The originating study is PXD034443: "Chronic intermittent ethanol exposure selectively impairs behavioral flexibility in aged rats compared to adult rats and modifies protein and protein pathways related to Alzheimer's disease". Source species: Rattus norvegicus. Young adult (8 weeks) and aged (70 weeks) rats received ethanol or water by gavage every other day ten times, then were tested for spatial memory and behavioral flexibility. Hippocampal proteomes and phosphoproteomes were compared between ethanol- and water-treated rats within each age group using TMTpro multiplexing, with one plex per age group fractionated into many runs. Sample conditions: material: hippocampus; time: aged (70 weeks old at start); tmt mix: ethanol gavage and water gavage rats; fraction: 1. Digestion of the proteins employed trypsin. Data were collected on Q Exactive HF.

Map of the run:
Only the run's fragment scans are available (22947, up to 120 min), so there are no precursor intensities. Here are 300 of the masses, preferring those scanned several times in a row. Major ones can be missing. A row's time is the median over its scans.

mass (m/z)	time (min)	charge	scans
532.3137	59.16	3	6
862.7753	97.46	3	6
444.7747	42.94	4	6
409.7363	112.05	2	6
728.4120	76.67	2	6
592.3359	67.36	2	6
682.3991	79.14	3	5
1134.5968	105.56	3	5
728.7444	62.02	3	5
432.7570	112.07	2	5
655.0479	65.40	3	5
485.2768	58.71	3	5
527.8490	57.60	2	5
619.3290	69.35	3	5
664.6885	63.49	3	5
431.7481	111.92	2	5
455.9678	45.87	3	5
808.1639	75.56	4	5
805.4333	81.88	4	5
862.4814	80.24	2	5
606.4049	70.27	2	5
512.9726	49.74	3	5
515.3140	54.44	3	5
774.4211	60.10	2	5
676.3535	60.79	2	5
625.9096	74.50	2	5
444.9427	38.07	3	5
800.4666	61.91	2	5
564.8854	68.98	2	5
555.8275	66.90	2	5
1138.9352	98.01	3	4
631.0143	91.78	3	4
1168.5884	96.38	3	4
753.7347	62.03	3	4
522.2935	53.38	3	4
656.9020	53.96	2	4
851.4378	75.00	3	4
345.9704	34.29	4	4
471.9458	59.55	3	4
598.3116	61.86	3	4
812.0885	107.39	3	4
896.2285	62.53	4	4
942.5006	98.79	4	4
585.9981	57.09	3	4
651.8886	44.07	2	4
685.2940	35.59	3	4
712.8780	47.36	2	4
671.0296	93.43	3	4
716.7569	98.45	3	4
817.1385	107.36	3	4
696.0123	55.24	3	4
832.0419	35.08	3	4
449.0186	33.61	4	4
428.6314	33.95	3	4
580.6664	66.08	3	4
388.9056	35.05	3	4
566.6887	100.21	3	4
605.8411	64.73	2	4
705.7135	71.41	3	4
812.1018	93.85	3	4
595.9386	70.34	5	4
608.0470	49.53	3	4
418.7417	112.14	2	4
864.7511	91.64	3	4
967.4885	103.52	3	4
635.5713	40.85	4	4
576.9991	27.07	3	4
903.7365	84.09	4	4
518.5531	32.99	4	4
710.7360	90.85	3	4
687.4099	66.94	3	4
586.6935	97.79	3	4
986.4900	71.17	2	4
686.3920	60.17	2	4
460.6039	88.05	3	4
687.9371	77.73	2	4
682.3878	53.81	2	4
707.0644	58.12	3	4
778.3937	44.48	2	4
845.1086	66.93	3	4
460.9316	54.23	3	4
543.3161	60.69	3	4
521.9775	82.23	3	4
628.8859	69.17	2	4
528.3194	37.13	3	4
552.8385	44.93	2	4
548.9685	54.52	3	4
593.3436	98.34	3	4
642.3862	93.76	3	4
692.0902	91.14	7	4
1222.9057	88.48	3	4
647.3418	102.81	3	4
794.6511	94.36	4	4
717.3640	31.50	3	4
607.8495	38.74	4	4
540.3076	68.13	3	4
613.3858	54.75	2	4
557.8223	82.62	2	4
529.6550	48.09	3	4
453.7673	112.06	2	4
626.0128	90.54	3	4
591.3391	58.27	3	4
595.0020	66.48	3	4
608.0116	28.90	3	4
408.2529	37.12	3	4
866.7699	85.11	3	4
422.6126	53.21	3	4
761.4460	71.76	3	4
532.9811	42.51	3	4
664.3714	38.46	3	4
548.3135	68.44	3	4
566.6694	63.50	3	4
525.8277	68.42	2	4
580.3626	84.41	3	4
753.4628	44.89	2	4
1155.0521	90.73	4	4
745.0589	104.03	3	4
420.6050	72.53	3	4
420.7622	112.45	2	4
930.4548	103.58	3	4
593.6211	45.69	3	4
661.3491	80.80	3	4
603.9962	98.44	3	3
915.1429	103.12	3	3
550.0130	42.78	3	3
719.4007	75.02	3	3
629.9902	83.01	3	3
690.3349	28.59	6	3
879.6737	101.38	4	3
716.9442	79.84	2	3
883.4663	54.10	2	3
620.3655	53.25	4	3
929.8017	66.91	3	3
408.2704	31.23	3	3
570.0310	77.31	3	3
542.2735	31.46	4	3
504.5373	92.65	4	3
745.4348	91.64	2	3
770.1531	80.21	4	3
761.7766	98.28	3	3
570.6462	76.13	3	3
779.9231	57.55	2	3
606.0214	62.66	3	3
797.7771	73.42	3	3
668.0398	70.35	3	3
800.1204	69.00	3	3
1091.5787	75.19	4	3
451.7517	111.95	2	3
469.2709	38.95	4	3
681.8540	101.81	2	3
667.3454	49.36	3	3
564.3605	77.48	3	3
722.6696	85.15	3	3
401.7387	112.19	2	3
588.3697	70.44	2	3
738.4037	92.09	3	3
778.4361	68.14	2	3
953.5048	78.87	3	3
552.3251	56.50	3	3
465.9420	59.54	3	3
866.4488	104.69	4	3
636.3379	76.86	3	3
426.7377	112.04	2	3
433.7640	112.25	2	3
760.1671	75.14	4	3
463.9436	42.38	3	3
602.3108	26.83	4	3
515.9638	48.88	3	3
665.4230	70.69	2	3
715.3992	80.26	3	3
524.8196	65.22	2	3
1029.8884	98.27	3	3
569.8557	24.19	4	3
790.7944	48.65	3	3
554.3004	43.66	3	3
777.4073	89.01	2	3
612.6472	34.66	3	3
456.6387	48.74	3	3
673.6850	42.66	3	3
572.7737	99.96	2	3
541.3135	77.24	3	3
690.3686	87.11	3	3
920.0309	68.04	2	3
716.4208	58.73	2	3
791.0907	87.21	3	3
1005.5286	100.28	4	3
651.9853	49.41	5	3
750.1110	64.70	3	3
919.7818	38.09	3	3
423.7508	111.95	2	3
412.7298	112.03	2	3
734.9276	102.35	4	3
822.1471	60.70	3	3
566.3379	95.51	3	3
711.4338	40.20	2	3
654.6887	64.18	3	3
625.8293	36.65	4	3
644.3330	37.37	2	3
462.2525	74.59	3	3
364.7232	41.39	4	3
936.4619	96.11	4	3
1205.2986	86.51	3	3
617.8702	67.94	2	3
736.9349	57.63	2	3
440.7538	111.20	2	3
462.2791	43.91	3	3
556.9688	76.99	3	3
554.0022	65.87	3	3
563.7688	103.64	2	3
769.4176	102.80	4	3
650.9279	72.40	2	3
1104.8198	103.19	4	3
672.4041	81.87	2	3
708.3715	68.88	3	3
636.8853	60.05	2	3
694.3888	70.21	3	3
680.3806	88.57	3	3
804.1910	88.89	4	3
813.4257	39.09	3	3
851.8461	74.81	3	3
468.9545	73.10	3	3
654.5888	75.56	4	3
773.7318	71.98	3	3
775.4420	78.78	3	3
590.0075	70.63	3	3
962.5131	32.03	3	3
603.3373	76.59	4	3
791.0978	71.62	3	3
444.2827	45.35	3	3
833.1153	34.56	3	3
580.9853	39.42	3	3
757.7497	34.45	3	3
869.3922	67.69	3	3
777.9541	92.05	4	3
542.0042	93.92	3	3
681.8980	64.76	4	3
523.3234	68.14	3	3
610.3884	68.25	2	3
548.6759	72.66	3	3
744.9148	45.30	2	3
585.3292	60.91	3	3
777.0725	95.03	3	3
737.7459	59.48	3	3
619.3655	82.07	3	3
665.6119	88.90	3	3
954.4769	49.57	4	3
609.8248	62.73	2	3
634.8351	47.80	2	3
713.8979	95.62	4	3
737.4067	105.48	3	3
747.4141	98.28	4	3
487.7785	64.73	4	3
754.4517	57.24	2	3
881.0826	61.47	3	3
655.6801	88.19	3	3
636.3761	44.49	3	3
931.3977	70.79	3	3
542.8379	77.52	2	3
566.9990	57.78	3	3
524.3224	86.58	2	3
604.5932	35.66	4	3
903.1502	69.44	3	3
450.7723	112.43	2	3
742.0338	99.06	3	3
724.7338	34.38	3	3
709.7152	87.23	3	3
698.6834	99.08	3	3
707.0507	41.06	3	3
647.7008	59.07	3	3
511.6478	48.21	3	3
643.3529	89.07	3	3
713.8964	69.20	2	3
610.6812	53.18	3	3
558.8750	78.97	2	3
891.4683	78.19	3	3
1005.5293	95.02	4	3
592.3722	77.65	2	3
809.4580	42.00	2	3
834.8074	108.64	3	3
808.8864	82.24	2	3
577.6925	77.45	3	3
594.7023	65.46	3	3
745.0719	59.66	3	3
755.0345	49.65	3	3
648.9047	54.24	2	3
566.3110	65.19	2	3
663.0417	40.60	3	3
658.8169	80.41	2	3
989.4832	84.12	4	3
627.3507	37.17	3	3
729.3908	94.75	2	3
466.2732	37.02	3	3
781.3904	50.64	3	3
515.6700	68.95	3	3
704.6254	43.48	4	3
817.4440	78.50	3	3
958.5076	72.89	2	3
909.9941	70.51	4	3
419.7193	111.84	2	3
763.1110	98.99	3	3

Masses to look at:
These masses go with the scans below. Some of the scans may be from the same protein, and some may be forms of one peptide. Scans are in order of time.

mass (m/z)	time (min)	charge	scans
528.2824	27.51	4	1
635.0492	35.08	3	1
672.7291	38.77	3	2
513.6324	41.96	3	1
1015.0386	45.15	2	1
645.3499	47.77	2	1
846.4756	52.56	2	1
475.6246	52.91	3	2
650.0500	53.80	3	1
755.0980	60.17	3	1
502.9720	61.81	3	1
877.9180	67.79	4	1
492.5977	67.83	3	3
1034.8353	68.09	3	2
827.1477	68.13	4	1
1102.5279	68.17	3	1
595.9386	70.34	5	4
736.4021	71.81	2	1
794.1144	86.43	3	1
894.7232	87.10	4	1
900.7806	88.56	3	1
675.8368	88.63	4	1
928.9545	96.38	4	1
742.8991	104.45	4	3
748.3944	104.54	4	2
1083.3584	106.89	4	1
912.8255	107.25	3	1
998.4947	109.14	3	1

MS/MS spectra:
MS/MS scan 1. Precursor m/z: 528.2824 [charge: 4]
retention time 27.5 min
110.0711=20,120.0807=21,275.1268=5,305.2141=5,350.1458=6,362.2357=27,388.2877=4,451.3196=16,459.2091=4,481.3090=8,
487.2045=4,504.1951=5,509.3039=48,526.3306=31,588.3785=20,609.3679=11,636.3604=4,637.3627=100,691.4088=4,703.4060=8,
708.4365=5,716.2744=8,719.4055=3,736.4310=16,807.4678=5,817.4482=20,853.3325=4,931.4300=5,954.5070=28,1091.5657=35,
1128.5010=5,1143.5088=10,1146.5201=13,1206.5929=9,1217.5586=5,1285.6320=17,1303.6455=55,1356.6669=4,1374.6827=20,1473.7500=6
Annotation:
451.3196  y1 +K[TMTpro]
588.3785  y2 +H
703.4060  y3 +D
817.4482  y4 +N
954.5070  y5 +H
1091.5657  y6 +H
1206.5929  y7 +D
1303.6455  y8 +P
1374.6827  y9 +A
1473.7500  y10 +V
362.2357  b1 +[TMTpro]-G
509.3039  b2 +F
637.3627  b3 +Q
736.4310  b4 +V
807.4678  b5 +A
1285.6320  y8-H2O
1356.6669  y9-H2O
719.4055  b4-NH3
481.3090  a2
609.3679  a3
708.4365  a4
275.1268  int HH
350.1458  int PDH
487.2045  int PDHH
504.1951  int DHHN
716.2744  int PDHHND
110.0711  imm. H
120.0807  imm. F
305.2141  tag ion
Rank 1: [TMTpro]-GFQVAPDHHNDHK[TMTpro]
Assignment confidence: 99%
Alternatives: none

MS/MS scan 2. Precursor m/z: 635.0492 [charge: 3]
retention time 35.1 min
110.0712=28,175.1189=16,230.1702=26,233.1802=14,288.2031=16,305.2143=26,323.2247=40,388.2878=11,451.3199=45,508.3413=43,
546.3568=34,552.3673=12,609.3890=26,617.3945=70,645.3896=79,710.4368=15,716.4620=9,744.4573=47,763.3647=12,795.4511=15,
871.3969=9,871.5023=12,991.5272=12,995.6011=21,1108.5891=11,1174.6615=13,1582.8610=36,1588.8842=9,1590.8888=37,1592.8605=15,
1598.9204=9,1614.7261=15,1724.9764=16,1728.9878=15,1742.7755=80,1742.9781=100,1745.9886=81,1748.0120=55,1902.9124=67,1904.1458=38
Annotation:
451.3199  y1 +K[TMTpro]
552.3673  y2 +T
795.4511  y4 +NE
995.6011  b3 +[TMTpro]-K[TMTpro]EE
305.2143  tag ion
Rank 1: [TMTpro]-K[TMTpro]EEINETK[TMTpro]
Assignment confidence: 90%
Alternatives: none

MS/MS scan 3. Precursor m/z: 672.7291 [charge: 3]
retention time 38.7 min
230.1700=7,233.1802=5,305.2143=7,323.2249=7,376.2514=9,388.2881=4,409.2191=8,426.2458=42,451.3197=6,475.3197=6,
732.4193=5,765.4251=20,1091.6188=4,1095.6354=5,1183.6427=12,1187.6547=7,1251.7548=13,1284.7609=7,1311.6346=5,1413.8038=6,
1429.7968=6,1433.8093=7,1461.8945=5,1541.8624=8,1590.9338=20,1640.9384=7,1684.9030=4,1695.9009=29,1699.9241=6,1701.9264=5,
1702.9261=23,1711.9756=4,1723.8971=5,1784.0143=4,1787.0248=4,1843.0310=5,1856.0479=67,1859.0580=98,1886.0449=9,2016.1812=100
Annotation:
426.2458  y4
765.4251  y7 +PLE
1284.7609  y9 +SK[TMTpro]
1413.8038  y10 +E
1541.8624  y11 +Q
1640.9384  y12 +V
376.2514  b1 +[TMTpro]-A
475.3197  b2 +V
732.4193  b4 +QE
1251.7548  b6 +SK[TMTpro]
1461.8945  b8 +PL
1590.9338  b9 +E
409.2191  y4-NH3
2016.1812  prec
305.2143  tag ion
Rank 1: [TMTpro]-AVQESK[TMTpro]PLEPGPR
Assignment confidence: 99%
Alternatives: none

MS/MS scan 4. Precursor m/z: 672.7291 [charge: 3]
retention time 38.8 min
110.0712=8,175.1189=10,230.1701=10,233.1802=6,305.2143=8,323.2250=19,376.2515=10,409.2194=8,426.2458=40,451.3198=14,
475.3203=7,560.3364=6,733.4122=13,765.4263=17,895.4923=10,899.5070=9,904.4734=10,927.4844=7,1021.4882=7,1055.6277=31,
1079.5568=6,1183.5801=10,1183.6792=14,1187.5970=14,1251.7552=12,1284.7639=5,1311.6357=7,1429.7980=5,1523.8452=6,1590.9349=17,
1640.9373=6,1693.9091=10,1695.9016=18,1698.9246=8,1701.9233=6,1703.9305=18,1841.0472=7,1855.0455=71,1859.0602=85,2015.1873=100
Same precursor as scan 3 and at about the same time. The peaks in common include that scan's b1, b2, b6, b9, y4, y7, y9 and y12.
Annotation:
175.1189  y1 +R
426.2458  y4 +PGP
765.4263  y7 +PLE
1284.7639  y9 +SK[TMTpro]
1640.9373  y12 +VQE
376.2515  b1 +[TMTpro]-A
475.3203  b2 +V
1251.7552  b6
1590.9349  b9 +PLE
409.2194  y4-NH3
1523.8452  y11-H2O
305.2143  tag ion
Rank 1: [TMTpro]-AVQESK[TMTpro]PLEPGPR
Assignment confidence: 99%
Alternatives: none

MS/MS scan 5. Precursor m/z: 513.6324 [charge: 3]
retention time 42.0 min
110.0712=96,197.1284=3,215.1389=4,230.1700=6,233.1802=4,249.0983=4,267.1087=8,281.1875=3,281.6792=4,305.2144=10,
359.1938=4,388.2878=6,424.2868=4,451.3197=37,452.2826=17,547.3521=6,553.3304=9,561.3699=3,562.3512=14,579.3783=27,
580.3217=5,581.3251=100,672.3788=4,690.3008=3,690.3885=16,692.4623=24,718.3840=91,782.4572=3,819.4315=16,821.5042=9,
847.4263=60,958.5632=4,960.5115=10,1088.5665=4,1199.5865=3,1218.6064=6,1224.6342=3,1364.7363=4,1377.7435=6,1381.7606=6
Annotation:
451.3197  y1 +K[TMTpro]
579.3783  y2 +Q
692.4623  y3 +L
821.5042  y4 +E
958.5632  y5 +H
452.2826  b1 +[TMTpro]-F
581.3251  b2 +E
718.3840  b3 +H
847.4263  b4 +E
960.5115  b5 +L
1088.5665  b6 +Q
561.3699  y2-H2O
562.3512  y2-NH3
281.6792  y2-NH3(2+)
424.2868  a1
553.3304  a2
690.3885  a3
819.4315  a4
249.0983  int EH-H2O
267.1087  int EH
110.0712  imm. H
305.2144  tag ion
Rank 1: [TMTpro]-FEHELQK[TMTpro]
Assignment confidence: 99%
Alternatives: none

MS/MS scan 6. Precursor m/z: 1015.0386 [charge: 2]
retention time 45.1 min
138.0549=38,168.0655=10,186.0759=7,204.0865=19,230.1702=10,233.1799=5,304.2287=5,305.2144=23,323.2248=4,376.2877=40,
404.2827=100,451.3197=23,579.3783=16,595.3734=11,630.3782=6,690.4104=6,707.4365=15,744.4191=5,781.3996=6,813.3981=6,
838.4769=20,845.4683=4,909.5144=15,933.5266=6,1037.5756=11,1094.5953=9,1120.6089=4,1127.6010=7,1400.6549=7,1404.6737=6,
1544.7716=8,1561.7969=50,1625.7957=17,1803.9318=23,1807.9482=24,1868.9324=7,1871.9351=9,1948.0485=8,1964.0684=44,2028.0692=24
Annotation:
451.3197  y1 +K[TMTpro]
579.3783  y2 +Q
707.4365  y3 +Q
838.4769  y4 +M
909.5144  y5 +A
1037.5756  y6 +Q
1625.7957  y11
813.3981  y11(2+)
404.2827  b1 +[TMTpro]-V
630.3782  b3 +PE
744.4191  b4 +N
845.4683  b5 +T
690.4104  y3-NH3
1120.6089  y7-CH4SO
1561.7969  y11-CH4SO
781.3996  y11-CH4SO(2+)
1127.6010  b8-CH4SO
376.2877  a1
305.2144  tag ion
Rank 1: [TMTpro]-VPENTM[Oxidation]QAMQQK[TMTpro]
Assignment confidence: 99%
Alternatives: none

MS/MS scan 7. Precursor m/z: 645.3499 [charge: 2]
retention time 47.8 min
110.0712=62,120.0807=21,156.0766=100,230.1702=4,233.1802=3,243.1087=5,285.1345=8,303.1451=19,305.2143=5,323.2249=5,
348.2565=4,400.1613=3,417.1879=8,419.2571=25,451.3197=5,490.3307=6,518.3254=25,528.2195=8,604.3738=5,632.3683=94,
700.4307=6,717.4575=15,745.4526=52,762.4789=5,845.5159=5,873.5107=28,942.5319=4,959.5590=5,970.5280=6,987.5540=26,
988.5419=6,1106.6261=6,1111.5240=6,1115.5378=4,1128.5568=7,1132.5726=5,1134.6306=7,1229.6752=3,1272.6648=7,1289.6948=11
Annotation:
156.0766  y1 +H
303.1451  y2 +F
417.1879  y3 +N
419.2571  b1 +[TMTpro]-N
518.3254  b2 +V
632.3683  b3 +N
745.4526  b4 +I
873.5107  b5 +Q
987.5540  b6 +N
1134.6306  b7 +F
285.1345  y2-H2O
400.1613  y3-NH3
528.2195  y4-NH3
970.5280  b6-NH3
490.3307  a2
604.3738  a3
717.4575  a4
845.5159  a5
959.5590  a6
1106.6261  a7
1289.6948  prec
243.1087  int QN
110.0712  imm. H
120.0807  imm. F
305.2143  tag ion
Rank 1: [TMTpro]-NVNIQNFH
Assignment confidence: 99%
Alternatives: none

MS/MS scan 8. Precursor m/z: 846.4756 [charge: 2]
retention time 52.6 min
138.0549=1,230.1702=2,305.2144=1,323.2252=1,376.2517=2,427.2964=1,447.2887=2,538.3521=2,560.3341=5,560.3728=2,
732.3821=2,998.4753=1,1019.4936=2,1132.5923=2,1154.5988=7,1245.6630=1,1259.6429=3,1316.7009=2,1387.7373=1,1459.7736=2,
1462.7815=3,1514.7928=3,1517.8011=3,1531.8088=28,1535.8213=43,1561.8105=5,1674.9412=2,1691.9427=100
Annotation:
538.3521  y2 +SK[TMTpro]
732.3821  y4 +GD[Cation:Na]
1019.4936  y7 +SAE
1245.6630  y9 +II
1316.7009  y10 +A
376.2517  b1 +[TMTpro]-A
447.2887  b2 +A
560.3728  b3 +I
1154.5988  b9
1691.9427  prec
305.2144  tag ion
Rank 1: [TMTpro]-AAIISAEGDSK[TMTpro] plus a sodium ion in place of a proton (+21.982 Da), site not determined
Assignment confidence: 40%
Alternatives: other (confidence 60%)

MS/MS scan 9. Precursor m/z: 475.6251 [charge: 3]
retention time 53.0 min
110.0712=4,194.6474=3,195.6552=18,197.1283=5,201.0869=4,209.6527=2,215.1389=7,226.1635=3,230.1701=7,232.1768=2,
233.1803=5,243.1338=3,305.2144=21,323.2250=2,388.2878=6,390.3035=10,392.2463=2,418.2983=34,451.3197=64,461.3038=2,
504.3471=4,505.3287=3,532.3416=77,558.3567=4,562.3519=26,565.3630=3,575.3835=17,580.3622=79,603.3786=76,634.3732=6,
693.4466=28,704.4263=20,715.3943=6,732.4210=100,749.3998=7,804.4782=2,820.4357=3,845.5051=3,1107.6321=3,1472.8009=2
Annotation:
451.3197  y1 +K[TMTpro]
226.1635  y1(2+)
580.3622  y2 +E
693.4466  y3 +I
418.2983  b1 +[TMTpro]-I
532.3416  b2 +N
603.3786  b3 +A
732.4210  b4 +E
845.5051  b5 +I
562.3519  y2-H2O
804.4782  y4-H2O
715.3943  b4-NH3
390.3035  a1
504.3471  a2
575.3835  a3
704.4263  a4
201.0869  int AE
215.1389  int EI-CO
243.1338  int EI
305.2144  tag ion
Rank 1: [TMTpro]-INAEIEK[TMTpro]
Assignment confidence: 98%
Alternatives: none

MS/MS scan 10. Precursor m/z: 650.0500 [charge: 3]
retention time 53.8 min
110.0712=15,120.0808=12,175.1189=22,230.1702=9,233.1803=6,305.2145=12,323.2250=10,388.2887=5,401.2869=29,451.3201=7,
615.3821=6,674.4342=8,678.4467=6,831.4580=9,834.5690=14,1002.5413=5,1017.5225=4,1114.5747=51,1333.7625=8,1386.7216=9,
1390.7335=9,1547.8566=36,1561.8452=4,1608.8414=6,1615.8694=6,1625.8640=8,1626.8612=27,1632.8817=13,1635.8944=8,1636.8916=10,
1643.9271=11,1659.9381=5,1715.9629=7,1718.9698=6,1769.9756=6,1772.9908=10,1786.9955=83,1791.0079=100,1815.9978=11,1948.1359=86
Annotation:
175.1189  y1 +R
401.2869  y3 +LL
615.3821  y5 +VD
831.4580  y7 +SE
1017.5225  y9 +GE
1114.5747  y10 +P
834.5690  b2 +[TMTpro]-PK[TMTpro]
1333.7625  b7
1547.8566  b9 +VD
1643.9271  b10-NH3
1948.1359  prec
305.2145  tag ion
Rank 1: [TMTpro]-PK[TMTpro]PGESEVDLLR
Assignment confidence: 99%
Alternatives: none

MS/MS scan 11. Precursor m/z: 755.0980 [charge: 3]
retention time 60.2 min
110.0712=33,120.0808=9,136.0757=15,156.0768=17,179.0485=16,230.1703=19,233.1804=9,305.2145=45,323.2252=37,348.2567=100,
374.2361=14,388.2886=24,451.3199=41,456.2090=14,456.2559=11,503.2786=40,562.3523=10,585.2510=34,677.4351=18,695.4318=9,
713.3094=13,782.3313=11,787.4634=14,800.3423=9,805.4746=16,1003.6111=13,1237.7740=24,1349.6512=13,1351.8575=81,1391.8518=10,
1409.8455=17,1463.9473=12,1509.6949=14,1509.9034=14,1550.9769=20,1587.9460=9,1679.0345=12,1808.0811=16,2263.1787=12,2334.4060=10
Annotation:
451.3199  y1 +K[TMTpro]
805.4746  y4 +EPQ
1237.7740  y5 +K[TMTpro]
1463.9473  y7 +LL
1550.9769  y8 +S
1679.0345  y9 +Q
1808.0811  y10 +E
456.2090  b1 +[TMTpro]-C[Trioxidation]
585.2510  b2 +E
713.3094  b3 +Q
800.3423  b4 +S
562.3523  y2-NH3
787.4634  y4-H2O
782.3313  b4-H2O
305.2145  tag ion
Rank 1: [TMTpro]-C[Trioxidation]EQSLLK[TMTpro]EPQK[TMTpro]
Assignment confidence: 90%
Alternatives: none

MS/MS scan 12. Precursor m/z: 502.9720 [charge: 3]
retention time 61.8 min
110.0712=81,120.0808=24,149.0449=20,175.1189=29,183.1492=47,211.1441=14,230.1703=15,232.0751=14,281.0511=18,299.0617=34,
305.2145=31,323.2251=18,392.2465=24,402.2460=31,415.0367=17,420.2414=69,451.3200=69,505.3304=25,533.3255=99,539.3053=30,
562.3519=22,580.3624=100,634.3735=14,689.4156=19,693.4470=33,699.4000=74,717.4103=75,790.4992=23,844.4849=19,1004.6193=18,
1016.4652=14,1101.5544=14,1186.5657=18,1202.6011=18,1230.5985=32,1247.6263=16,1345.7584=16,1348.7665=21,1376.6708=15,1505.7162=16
Annotation:
451.3200  y1 +K[TMTpro]
580.3624  y2 +E
693.4470  y3 +I
790.4992  y4 +P
420.2414  b1 +[TMTpro]-D
533.3255  b2 +L
717.4103  b4 +PS
562.3519  y2-H2O
699.4000  b4-H2O
392.2465  a1
505.3304  a2
689.4156  a4
183.1492  int LP-CO
211.1441  int LP
305.2145  tag ion
Rank 1: [TMTpro]-DLPSPIEK[TMTpro]
Assignment confidence: 99%
Alternatives: none

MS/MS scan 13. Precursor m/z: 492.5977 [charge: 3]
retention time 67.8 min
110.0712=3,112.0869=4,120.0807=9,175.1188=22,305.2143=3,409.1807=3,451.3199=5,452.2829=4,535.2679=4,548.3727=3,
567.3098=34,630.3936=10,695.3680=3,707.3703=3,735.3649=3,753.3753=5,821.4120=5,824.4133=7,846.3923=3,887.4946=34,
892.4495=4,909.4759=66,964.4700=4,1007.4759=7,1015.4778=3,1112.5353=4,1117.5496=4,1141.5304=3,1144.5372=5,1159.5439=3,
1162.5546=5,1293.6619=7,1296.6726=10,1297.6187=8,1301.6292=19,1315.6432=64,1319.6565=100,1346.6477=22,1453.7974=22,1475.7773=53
Annotation:
175.1188  y1 +R
630.3936  y5
909.4759  y8 +AGE[Cation:Na]
452.2829  b1 +[TMTpro]-F
567.3098  b2 +D
695.3680  b4 +AG
846.3923  b5 +E[Cation:Na]
821.4120  y7-NH3
892.4495  y8-NH3
1007.4759  y9-NH3
1475.7773  prec
112.0869  imm. R-NH3
120.0807  imm. F
305.2143  tag ion
Rank 1: [TMTpro]-FDAGELITQR plus a sodium ion in place of a proton (+21.982 Da), site not determined
Assignment confidence: 90%
Alternatives: none

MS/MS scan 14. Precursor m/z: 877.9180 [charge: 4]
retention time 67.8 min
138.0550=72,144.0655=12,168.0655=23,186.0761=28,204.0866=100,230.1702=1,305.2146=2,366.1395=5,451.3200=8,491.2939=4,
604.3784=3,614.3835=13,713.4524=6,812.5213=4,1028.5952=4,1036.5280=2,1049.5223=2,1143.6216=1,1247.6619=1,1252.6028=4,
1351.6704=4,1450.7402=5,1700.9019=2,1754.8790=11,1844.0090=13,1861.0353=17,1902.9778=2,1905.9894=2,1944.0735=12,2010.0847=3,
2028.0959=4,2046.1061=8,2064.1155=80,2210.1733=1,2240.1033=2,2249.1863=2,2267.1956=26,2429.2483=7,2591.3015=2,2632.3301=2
Annotation:
451.3200  y1 +K[TMTpro]
614.3835  y2 +Y
713.4524  y3 +V
812.5213  y4 +V
1028.5952  y6 +TD
1143.6216  y7 +D
491.2939  b1 +[TMTpro]-W
604.3784  b2 +I
1049.5223  b6
1247.6619  b8 +VV
138.0550  oxonium HexNAc fragment
144.0655  oxonium HexNAc fragment
168.0655  oxonium HexNAc-2H2O
186.0761  oxonium HexNAc-H2O
204.0866  oxonium HexNAc
366.1395  oxonium HexHexNAc
1861.0353  Y0
2064.1155  Y1
2210.1733  Y1+Fuc
2267.1956  Y2
2429.2483  Y3
2591.3015  Y4
305.2146  tag ion
Rank 1: [TMTpro]-WIN[Glycan:HexNAc5Hex3Fuc1]DTDVVYK[TMTpro]
Assignment confidence: 90%
Alternatives: none

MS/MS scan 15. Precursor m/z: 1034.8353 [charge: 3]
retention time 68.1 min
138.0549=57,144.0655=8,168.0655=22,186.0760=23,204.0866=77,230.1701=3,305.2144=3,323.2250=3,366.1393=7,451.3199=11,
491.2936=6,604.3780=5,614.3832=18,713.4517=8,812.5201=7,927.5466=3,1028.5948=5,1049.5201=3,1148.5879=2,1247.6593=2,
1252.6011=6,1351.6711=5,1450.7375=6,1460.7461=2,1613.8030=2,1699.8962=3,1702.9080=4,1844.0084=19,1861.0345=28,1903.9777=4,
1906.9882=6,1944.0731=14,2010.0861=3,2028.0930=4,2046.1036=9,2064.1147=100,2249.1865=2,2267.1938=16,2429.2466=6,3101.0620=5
Annotation:
451.3199  y1 +K[TMTpro]
614.3832  y2 +Y
713.4517  y3 +V
812.5201  y4 +V
927.5466  y5 +D
1028.5948  y6 +T
491.2936  b1 +[TMTpro]-W
604.3780  b2 +I
1049.5201  b6
1148.5879  b7 +V
1247.6593  b8 +V
138.0549  oxonium HexNAc fragment
144.0655  oxonium HexNAc fragment
168.0655  oxonium HexNAc-2H2O
186.0760  oxonium HexNAc-H2O
204.0866  oxonium HexNAc
366.1393  oxonium HexHexNAc
1861.0345  Y0
2064.1147  Y1
2267.1938  Y2
2429.2466  Y3
305.2144  tag ion
Rank 1: [TMTpro]-WIN[Glycan:HexNAc3Hex3Fuc1]DTDVVYK[TMTpro]
Assignment confidence: 90%
Alternatives: none

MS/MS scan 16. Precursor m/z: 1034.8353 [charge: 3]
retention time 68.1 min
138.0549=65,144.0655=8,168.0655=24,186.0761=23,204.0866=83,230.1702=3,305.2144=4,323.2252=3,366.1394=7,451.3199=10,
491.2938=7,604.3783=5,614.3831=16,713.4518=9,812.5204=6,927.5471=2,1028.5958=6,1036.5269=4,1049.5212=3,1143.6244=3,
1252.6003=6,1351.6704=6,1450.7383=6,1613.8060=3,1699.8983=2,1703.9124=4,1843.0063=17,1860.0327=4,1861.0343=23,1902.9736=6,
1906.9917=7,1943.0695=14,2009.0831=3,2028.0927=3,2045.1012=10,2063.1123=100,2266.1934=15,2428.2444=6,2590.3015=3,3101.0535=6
Annotation: nothing assigned
Rank 1: unknown

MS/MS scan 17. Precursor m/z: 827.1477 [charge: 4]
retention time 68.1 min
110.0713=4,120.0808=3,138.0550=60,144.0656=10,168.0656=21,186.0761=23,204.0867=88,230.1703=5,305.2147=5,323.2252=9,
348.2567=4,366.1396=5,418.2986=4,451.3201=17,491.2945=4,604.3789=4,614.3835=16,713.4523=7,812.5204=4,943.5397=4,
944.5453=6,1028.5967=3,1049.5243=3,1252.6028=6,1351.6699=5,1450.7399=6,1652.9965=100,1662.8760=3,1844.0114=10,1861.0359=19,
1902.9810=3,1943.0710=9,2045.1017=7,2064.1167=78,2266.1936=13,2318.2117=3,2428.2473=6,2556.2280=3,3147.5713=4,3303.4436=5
Annotation:
451.3201  y1 +K[TMTpro]
614.3835  y2 +Y
713.4523  y3 +V
812.5204  y4 +V
1028.5967  y6 +TD
491.2945  b1 +[TMTpro]-W
604.3789  b2 +I
1049.5243  b6
138.0550  oxonium HexNAc fragment
144.0656  oxonium HexNAc fragment
168.0656  oxonium HexNAc-2H2O
186.0761  oxonium HexNAc-H2O
204.0867  oxonium HexNAc
366.1396  oxonium HexHexNAc
1861.0359  Y0
2064.1167  Y1
305.2147  tag ion
Rank 1: [TMTpro]-WIN[Glycan:HexNAc4Hex3Fuc1]DTDVVYK[TMTpro]
Assignment confidence: 90%
Alternatives: none

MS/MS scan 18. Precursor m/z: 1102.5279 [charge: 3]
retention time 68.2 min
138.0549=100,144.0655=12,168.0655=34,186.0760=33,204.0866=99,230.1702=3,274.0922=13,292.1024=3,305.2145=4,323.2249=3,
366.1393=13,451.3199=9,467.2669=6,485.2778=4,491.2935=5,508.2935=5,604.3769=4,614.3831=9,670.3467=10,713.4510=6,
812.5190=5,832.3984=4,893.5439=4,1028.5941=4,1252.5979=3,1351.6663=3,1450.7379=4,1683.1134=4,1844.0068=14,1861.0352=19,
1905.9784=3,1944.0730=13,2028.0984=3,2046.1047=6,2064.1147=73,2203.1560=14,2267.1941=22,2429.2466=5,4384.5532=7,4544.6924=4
Annotation:
451.3199  y1 +K[TMTpro]
614.3831  y2 +Y
713.4510  y3 +V
812.5190  y4 +V
1028.5941  y6 +TD
491.2935  b1 +[TMTpro]-W
604.3769  b2 +I
138.0549  oxonium HexNAc fragment
144.0655  oxonium HexNAc fragment
168.0655  oxonium HexNAc-2H2O
186.0760  oxonium HexNAc-H2O
204.0866  oxonium HexNAc
366.1393  oxonium HexHexNAc
1861.0352  Y0
2064.1147  Y1
2267.1941  Y2
2429.2466  Y3
305.2145  tag ion
Rank 1: [TMTpro]-WINDTDVVYK[TMTpro], glycosylated (about 1445 Da of glycan, composition uncertain)
Assignment confidence: 90%
Alternatives: none

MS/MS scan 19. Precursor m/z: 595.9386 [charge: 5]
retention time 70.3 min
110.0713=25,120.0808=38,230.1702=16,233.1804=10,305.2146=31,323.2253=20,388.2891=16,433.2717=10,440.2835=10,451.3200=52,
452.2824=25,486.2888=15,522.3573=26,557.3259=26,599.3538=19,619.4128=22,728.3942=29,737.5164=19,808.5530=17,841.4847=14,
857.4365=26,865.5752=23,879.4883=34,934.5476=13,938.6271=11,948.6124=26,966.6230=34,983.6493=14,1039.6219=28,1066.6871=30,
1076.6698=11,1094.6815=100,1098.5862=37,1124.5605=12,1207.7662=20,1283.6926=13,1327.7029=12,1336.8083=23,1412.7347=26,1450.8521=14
Annotation:
451.3200  y1 +K[TMTpro]
1039.6219  y6
1283.6926  y8 +ED
1412.7347  y9 +E
737.5164  b1 +[TMTpro]-K[TMTpro]
808.5530  b2 +A
865.5752  b3 +G
966.6230  b4 +T
1094.6815  b5 +Q
1207.7662  b6 +I
1336.8083  b7 +E
1450.8521  b8 +N
948.6124  b4-H2O
1076.6698  b5-H2O
938.6271  a4
1066.6871  a5
120.0808  imm. F
305.2146  tag ion
Rank 1: [TMTpro]-K[TMTpro]AGTQIENIEEDFRDGLK[TMTpro]
Assignment confidence: 99%
Alternatives: none

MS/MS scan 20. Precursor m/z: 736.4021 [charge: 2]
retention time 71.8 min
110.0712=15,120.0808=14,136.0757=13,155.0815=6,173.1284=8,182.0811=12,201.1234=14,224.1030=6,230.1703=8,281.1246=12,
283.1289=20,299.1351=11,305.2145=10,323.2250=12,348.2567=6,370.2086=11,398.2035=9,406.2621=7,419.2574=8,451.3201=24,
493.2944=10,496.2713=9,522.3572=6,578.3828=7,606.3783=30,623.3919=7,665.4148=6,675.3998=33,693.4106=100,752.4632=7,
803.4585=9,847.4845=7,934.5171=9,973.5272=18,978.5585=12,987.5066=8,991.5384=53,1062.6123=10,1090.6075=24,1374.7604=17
Annotation:
182.0811  y1 +Y
283.1289  y2 +T
406.2621  b1 +[TMTpro]-T
493.2944  b2 +S
606.3783  b3 +L
693.4106  b4 +S
847.4845  b6 +PG
934.5171  b7 +S
991.5384  b8 +G
1090.6075  b9 +V
675.3998  b4-H2O
973.5272  b8-H2O
578.3828  a3
665.4148  a4
1062.6123  a9
155.0815  int PG
173.1284  int SL-CO
201.1234  int SL
299.1351  int PGSG
398.2035  int PGSGV
136.0757  imm. Y
305.2145  tag ion
Rank 1: [TMTpro]-TSLSPGSGVVTY
Assignment confidence: 99%
Alternatives: none

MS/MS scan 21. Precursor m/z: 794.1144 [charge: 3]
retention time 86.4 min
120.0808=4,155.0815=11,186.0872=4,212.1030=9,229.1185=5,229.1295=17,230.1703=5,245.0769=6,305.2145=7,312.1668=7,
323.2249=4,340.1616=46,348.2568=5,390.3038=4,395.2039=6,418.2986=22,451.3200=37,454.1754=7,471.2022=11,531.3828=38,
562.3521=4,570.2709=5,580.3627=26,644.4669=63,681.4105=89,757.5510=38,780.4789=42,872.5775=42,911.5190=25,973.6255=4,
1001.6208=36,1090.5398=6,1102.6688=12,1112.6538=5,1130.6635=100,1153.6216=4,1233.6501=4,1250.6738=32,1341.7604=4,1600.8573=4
Annotation:
451.3200  y1 +K[TMTpro]
580.3627  y2 +E
681.4105  y3 +T
780.4789  y4 +V
911.5190  y5 +M
1153.6216  y8 +GGQ
1250.6738  y9 +P
418.2986  b1 +[TMTpro]-L
531.3828  b2 +L
644.4669  b3 +I
757.5510  b4 +I
872.5775  b5 +D
1001.6208  b6 +E
1130.6635  b7 +E
1341.7604  b10 +PGG
1600.8573  b12 +QM
562.3521  y2-H2O
1233.6501  y9-NH3
1112.6538  b7-H2O
390.3038  a1
973.6255  a6
1102.6688  a7
155.0815  int PG
186.0872  int GQ
212.1030  int PGG
229.1185  int ID
245.0769  int DE
340.1616  int PGGQ
471.2022  int PGGQM
570.2709  int PGGQMV
305.2145  tag ion
Rank 1: [TMTpro]-LLIIDEEPGGQMVTEK[TMTpro]
Assignment confidence: 99%
Alternatives: none

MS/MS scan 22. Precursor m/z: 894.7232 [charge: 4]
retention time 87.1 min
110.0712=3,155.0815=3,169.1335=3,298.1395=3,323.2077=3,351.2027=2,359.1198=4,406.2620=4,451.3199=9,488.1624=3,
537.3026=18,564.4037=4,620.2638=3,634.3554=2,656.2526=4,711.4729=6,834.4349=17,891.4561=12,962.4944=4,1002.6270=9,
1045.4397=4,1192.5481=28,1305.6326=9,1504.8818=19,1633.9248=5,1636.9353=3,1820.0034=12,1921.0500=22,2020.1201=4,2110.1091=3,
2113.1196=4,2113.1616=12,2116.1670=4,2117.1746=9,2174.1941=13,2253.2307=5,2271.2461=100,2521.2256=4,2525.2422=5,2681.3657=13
Annotation:
451.3199  y1 +K[TMTpro]
564.4037  y2 +L
711.4729  y3 +F
1504.8818  y10
1633.9248  y11 +E
1820.0034  y12 +W
1921.0500  y13 +T
2020.1201  y14 +V
2117.1746  y15 +P
2174.1941  y16 +G
2271.2461  y17 +P
406.2620  b1 +[TMTpro]-T
537.3026  b2 +M
634.3554  b3 +P
834.4349  b5 +AE
891.4561  b6 +G
962.4944  b7 +A
1192.5481  b9 +DD
1305.6326  b10 +I
2253.2307  y17-H2O
155.0815  int PG
298.1395  int PAE
351.2027  int PGPV
359.1198  int GADD
Rank 1: [TMTpro]-TMPAEGADDIPGPVTWEPRPENSIFLK[TMTpro]
Assignment confidence: 99%
Alternatives: none

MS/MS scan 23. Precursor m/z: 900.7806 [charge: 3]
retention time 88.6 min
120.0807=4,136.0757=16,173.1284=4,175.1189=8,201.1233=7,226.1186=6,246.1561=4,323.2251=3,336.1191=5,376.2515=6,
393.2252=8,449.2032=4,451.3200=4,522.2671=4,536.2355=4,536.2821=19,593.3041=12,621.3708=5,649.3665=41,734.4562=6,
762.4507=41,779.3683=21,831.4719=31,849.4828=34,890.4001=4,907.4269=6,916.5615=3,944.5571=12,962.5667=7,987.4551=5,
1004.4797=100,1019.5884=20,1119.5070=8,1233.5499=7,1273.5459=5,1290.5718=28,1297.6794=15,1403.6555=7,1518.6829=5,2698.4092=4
Annotation:
175.1189  y1 +R
246.1561  y2 +A
393.2252  y3 +F
522.2671  y4 +E
593.3041  y5 +A
779.3683  y7 +GE
907.4269  y8 +Q
1004.4797  y9 +P
1119.5070  y10 +D
1233.5499  y11 +N
1290.5718  y12 +G
1403.6555  y13 +I
1518.6829  y14 +D
376.2515  b1 +[TMTpro]-A
536.2821  b2 +C[Carbamidomethyl]
649.3665  b3 +L
762.4507  b4 +I
849.4828  b5 +S
962.5667  b6 +L
1019.5884  b7 +G
1297.6794  b9 +YD
890.4001  y8-NH3
987.4551  y9-NH3
1273.5459  y12-NH3
831.4719  b5-H2O
944.5571  b6-H2O
621.3708  a3
734.4562  a4
173.1284  int IS-CO
201.1233  int IS
226.1186  int PQ
336.1191  int GYD
449.2032  int LGYD
120.0807  imm. F
136.0757  imm. Y
Rank 1: [TMTpro]-AC[Carbamidomethyl]LISLGYDIGNDPQGEAEFAR
Assignment confidence: 99%
Alternatives: none

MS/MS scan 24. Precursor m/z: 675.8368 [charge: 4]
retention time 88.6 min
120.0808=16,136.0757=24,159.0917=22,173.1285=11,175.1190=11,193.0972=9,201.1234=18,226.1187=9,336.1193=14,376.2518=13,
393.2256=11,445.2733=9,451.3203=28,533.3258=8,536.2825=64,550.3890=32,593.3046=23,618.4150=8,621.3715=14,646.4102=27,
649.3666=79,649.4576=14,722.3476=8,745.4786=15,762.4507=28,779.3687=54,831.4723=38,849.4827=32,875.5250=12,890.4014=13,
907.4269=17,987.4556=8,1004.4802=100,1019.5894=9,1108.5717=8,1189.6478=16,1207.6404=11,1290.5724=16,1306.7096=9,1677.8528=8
The same neutral mass as scan 23, at another charge and at about the same time. Recurring here: that scan's b7, y1, y3, y5, y7, y8, y9 and y12.
Annotation:
175.1190  y1 +R
393.2256  y3 +FA
593.3046  y5 +AE
722.3476  y6 +E
779.3687  y7 +G
907.4269  y8 +Q
1004.4802  y9 +P
1290.5724  y12 +GND
376.2518  b1 +[TMTpro]-A
536.2825  b2 +C[Carbamidomethyl]
649.3666  b3 +L
762.4507  b4 +I
849.4827  b5 +S
1019.5894  b7 +LG
890.4014  y8-NH3
987.4556  y9-NH3
831.4723  b5-H2O
621.3715  a3
173.1285  int IS-CO
201.1234  int IS
226.1187  int PQ
336.1193  int GYD
120.0808  imm. F
136.0757  imm. Y
Rank 1: [TMTpro]-AC[Carbamidomethyl]LISLGYDIGNDPQGEAEFAR
Assignment confidence: 99%
Alternatives: none

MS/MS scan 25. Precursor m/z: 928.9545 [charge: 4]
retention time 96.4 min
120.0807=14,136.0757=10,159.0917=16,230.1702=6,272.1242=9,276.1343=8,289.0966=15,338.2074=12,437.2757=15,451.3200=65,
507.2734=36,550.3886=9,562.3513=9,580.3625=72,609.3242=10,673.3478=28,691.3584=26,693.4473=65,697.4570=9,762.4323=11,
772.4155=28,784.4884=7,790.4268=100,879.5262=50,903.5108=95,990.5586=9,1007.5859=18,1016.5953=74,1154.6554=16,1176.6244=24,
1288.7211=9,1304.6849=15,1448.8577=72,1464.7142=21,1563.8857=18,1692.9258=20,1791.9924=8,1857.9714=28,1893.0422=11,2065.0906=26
Annotation:
451.3200  y1 +K[TMTpro]
580.3625  y2 +E
693.4473  y3 +L
879.5262  y4 +W
1007.5859  y5 +Q
1154.6554  y6 +F
507.2734  b2 +[TMTpro]-SD
691.3584  b4 +PS
790.4268  b5 +V
903.5108  b6 +L
1016.5953  b7 +L
1176.6244  b8 +C[Carbamidomethyl]
1304.6849  b9 +Q
1464.7142  b10 +C[Carbamidomethyl]
562.3513  y2-H2O
990.5586  y5-NH3
673.3478  b4-H2O
772.4155  b5-H2O
762.4323  a5
276.1343  int QF
289.0966  int C[Carbamidomethyl]Q
120.0807  imm. F
136.0757  imm. Y
159.0917  imm. W
Rank 1: [TMTpro]-SDPSVLLC[Carbamidomethyl]QC[Carbamidomethyl]SC[Carbamidomethyl]YIAEDQQFQWLEK[TMTpro]
Assignment confidence: 99%
Alternatives: none

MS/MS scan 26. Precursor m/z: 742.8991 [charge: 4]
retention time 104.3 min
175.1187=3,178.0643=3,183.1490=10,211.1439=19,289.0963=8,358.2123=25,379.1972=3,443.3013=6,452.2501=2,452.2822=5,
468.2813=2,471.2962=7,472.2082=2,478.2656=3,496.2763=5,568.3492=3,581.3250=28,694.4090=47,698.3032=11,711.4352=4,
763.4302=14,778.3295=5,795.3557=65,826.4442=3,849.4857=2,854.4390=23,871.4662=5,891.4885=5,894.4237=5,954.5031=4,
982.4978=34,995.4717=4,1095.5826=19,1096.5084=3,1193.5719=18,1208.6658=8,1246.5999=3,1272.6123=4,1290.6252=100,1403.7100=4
Annotation:
175.1187  y1 +R
472.2082  y3 +C[Carbamidomethyl]H
698.3032  y5 +PE
795.3557  y6 +P
894.4237  y7 +V
995.4717  y8 +T
1193.5719  y10 +PT
1290.6252  y11 +P
1403.7100  y12 +L
452.2822  b1 +[TMTpro]-F
581.3250  b2 +E
694.4090  b3 +L
854.4390  b4 +C[Carbamidomethyl]
982.4978  b5 +Q
1095.5826  b6 +L
1208.6658  b7 +L
778.3295  y6-NH3
1272.6123  y11-H2O
826.4442  a4
954.5031  a5
183.1490  int LP-CO
211.1439  int LP
289.0963  int C[Carbamidomethyl]Q
358.2123  int PLF
471.2962  int LPLF
496.2763  int PPTTV
568.3492  int PLFLP
Rank 1: [TMTpro]-FELC[Carbamidomethyl]QLLPLFLPPTTVPPEC[Carbamidomethyl]HR
Assignment confidence: 99%
Alternatives: none

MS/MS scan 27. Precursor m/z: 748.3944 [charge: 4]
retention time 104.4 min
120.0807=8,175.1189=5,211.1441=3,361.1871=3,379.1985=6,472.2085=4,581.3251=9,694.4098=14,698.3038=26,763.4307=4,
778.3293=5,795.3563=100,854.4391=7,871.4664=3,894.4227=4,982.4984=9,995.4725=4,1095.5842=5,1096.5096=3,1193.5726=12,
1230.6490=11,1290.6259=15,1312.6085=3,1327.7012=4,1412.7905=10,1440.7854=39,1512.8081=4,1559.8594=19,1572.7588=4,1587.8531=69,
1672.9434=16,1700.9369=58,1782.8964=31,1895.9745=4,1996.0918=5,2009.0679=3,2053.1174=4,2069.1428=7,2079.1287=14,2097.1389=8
Annotation: nothing assigned
Rank 1: no confident match

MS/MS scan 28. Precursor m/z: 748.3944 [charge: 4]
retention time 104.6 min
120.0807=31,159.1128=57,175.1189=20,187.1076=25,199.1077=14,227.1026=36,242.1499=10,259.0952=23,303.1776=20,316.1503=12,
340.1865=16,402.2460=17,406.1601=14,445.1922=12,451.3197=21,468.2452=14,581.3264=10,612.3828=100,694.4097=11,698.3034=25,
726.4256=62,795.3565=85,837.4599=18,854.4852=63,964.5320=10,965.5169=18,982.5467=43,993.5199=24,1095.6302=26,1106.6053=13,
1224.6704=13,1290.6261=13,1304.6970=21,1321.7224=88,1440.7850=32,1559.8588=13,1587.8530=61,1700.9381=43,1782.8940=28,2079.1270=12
Annotation: nothing assigned
Rank 1: not identified

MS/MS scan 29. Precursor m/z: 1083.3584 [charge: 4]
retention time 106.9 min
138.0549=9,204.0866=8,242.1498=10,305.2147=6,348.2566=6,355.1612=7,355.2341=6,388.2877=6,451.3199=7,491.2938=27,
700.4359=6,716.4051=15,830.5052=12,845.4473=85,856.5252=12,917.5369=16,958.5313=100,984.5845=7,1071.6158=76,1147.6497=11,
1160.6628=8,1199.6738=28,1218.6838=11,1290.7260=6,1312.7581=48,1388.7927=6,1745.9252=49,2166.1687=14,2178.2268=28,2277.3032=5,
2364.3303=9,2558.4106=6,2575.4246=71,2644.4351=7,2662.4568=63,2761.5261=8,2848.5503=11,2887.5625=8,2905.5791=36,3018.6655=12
Annotation:
700.4359  y6
856.5252  y8 +GV
984.5845  y9 +Q
1147.6497  y10 +Y
1218.6838  y11 +A
1388.7927  y13 +VA
1745.9252  y16 +PEM
2178.2268  y17 +K[TMTpro]
2277.3032  y18 +V
2364.3303  y19 +S
2575.4246  y21 +PN
2662.4568  y22 +S
2761.5261  y23 +V
2848.5503  y24 +S
2905.5791  y25 +G
3018.6655  y26 +L
491.2938  b1 +[TMTpro]-W
716.4051  b3 +PQ
845.4473  b4 +E
958.5313  b5 +L
1071.6158  b6 +L
1199.6738  b7 +Q
1312.7581  b8 +L
2558.4106  y21-NH3
2644.4351  y22-H2O
2887.5625  y25-H2O
242.1498  int LQ
355.1612  int PQE
355.2341  int LLQ
830.5052  int PNSVK[TMTpro]
305.2147  tag ion
Rank 1: [TMTpro]-WPQELLQLLGSVSPNSVK[TMTpro]PEMVAAYQGVLVELAR
Assignment confidence: 99%
Alternatives: none

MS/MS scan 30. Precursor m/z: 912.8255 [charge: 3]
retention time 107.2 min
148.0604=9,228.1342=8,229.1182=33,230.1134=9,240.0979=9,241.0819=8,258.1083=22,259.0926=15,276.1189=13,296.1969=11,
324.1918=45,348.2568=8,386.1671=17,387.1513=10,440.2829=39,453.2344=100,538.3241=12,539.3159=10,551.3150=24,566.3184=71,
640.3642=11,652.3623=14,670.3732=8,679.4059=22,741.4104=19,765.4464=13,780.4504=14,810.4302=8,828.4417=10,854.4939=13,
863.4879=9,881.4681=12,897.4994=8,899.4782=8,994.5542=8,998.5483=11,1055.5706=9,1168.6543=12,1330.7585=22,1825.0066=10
Annotation:
148.0604  y1 +E
276.1189  y2 +Q
258.1083  y2-H2O
259.0926  y2-NH3
386.1671  y3-H2O
387.1513  y3-NH3
1330.7585  b9-H2O
Rank 1: [TMTpro]-Q[Ammonia-loss]IVEILTTYASAVGIGTTQVQQE
Assignment confidence: 30%
Alternatives: other (confidence 70%)

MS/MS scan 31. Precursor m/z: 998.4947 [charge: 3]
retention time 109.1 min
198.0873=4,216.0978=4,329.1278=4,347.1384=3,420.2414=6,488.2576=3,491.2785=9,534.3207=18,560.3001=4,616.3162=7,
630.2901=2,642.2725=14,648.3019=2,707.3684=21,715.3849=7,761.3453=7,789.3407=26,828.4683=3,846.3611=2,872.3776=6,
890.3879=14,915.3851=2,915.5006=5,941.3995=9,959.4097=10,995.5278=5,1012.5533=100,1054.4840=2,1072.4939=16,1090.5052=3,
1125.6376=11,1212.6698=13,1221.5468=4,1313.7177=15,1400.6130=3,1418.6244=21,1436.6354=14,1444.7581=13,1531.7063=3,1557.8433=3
Annotation:
488.2576  y4
616.3162  y5 +Q
715.3849  y6 +V
828.4683  y7 +L
915.5006  y8 +S
1012.5533  y9 +P
1125.6376  y10 +L
1212.6698  y11 +S
1313.7177  y12 +T
1444.7581  y13 +M
1557.8433  y14 +L
420.2414  b1 +[TMTpro]-D
491.2785  b2 +A
642.2725  b3 +C[Trioxidation]
789.3407  b4 +F
890.3879  b5 +T
1090.5052  b7 +SL
1221.5468  b8 +M
1436.6354  b10 +NT
995.5278  y9-NH3
872.3776  b5-H2O
959.4097  b6-H2O
1072.4939  b7-H2O
1418.6244  b10-H2O
1531.7063  b11-H2O
761.3453  a4
198.0873  int NT-H2O
216.0978  int NT
329.1278  int MNT-H2O
347.1384  int MNT
Rank 1: [TMTpro]-DAC[Trioxidation]FTSLMNTLMTSLPSLVQQQGR
Assignment confidence: 90%
Alternatives: none

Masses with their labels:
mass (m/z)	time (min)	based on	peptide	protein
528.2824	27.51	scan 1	[TMTpro]-GFQVAPDHHNDHK[TMTpro]	Aco1
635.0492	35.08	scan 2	[TMTpro]-K[TMTpro]EEINETK[TMTpro]	Dnaaf1
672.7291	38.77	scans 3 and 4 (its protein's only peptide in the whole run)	[TMTpro]-AVQESK[TMTpro]PLEPGPR	Fam174a (rests on one peptide)
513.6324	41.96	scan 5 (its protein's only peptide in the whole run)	[TMTpro]-FEHELQK[TMTpro]	Mtcl3 (rests on one peptide)
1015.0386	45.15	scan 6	[TMTpro]-VPENTM[Oxidation]QAMQQK[TMTpro]	Actn1
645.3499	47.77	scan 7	[TMTpro]-NVNIQNFH	Actn1
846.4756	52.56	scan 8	[TMTpro]-AAIISAEGDSK[TMTpro] with a sodium ion in place of a proton (+21.982 Da) (unlocalised) (only a guess)	Phb1, if the peptide is right
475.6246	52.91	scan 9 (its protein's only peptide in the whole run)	[TMTpro]-INAEIEK[TMTpro]	Gna11 (rests on one peptide)
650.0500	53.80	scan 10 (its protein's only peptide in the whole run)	[TMTpro]-PK[TMTpro]PGESEVDLLR	Rpap1 (rests on one peptide)
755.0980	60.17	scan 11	[TMTpro]-C[Trioxidation]EQSLLK[TMTpro]EPQK[TMTpro]	Ncdn
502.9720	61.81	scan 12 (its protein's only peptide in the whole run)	[TMTpro]-DLPSPIEK[TMTpro]	Ig gamma-2C chain C region (P20762) (rests on one peptide)
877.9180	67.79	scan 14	[TMTpro]-WIN[Glycan:HexNAc5Hex3Fuc1]DTDVVYK[TMTpro]	Dpp10
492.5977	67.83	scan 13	[TMTpro]-FDAGELITQR, carrying a sodium ion in place of a proton (+21.982 Da) at an undetermined site	Phb1
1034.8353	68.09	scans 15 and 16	[TMTpro]-WIN[Glycan:HexNAc3Hex3Fuc1]DTDVVYK[TMTpro]	Dpp10
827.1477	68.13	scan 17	[TMTpro]-WIN[Glycan:HexNAc4Hex3Fuc1]DTDVVYK[TMTpro]	Dpp10
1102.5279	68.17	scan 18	[TMTpro]-WINDTDVVYK[TMTpro], glycosylated (about 1445 Da of glycan, composition uncertain)	Dpp10
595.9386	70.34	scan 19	[TMTpro]-K[TMTpro]AGTQIENIEEDFRDGLK[TMTpro]	Actn1
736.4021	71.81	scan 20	[TMTpro]-TSLSPGSGVVTY	Aco1
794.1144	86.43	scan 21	[TMTpro]-LLIIDEEPGGQMVTEK[TMTpro]	Dpp10
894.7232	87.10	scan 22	[TMTpro]-TMPAEGADDIPGPVTWEPRPENSIFLK[TMTpro]	Igf1r
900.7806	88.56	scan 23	[TMTpro]-AC[Carbamidomethyl]LISLGYDIGNDPQGEAEFAR	Actn1
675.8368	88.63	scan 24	[TMTpro]-AC[Carbamidomethyl]LISLGYDIGNDPQGEAEFAR	Actn1
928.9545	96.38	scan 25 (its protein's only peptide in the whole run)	[TMTpro]-SDPSVLLC[Carbamidomethyl]QC[Carbamidomethyl]SC[Carbamidomethyl]YIAEDQQFQWLEK[TMTpro]	Psmg1 (rests on one peptide)
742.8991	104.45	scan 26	[TMTpro]-FELC[Carbamidomethyl]QLLPLFLPPTTVPPEC[Carbamidomethyl]HR	Ncdn
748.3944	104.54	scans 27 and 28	unlabelled	-
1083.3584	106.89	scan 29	[TMTpro]-WPQELLQLLGSVSPNSVK[TMTpro]PEMVAAYQGVLVELAR	Ncdn
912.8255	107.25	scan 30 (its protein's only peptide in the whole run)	[TMTpro]-Q[Ammonia-loss]IVEILTTYASAVGIGTTQVQQE (only a guess)	Immt, if the peptide is right (rests on one peptide)
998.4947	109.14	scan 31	[TMTpro]-DAC[Trioxidation]FTSLMNTLMTSLPSLVQQQGR	Ncdn

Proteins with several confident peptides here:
- Scans 1 and 20: 2 peptides of Cytoplasmic aconitate hydratase (Aco1, Q63270). These scans cover residues 401-413 and 469-480 of its 889 residues.
- Scans 6, 7, 19, 23 and 24: 4 peptides of Alpha-actinin-1 (Actn1, Q9Z1P2). These scans cover residues 47-64, 163-170, 301-312 and 773-794 of its 892 residues.
- Scans 11, 26, 29 and 31: 4 peptides of Neurochondrin (Ncdn, O35095). These scans cover residues 238-259, 351-361, 539-562 and 663-696 of its 729 residues.
- Scans 14, 15, 17, 18 and 21: 2 peptides of Inactive dipeptidyl peptidase 10 (Dpp10, Q6Q629). These scans cover residues 88-97 and 564-579 of its 796 residues.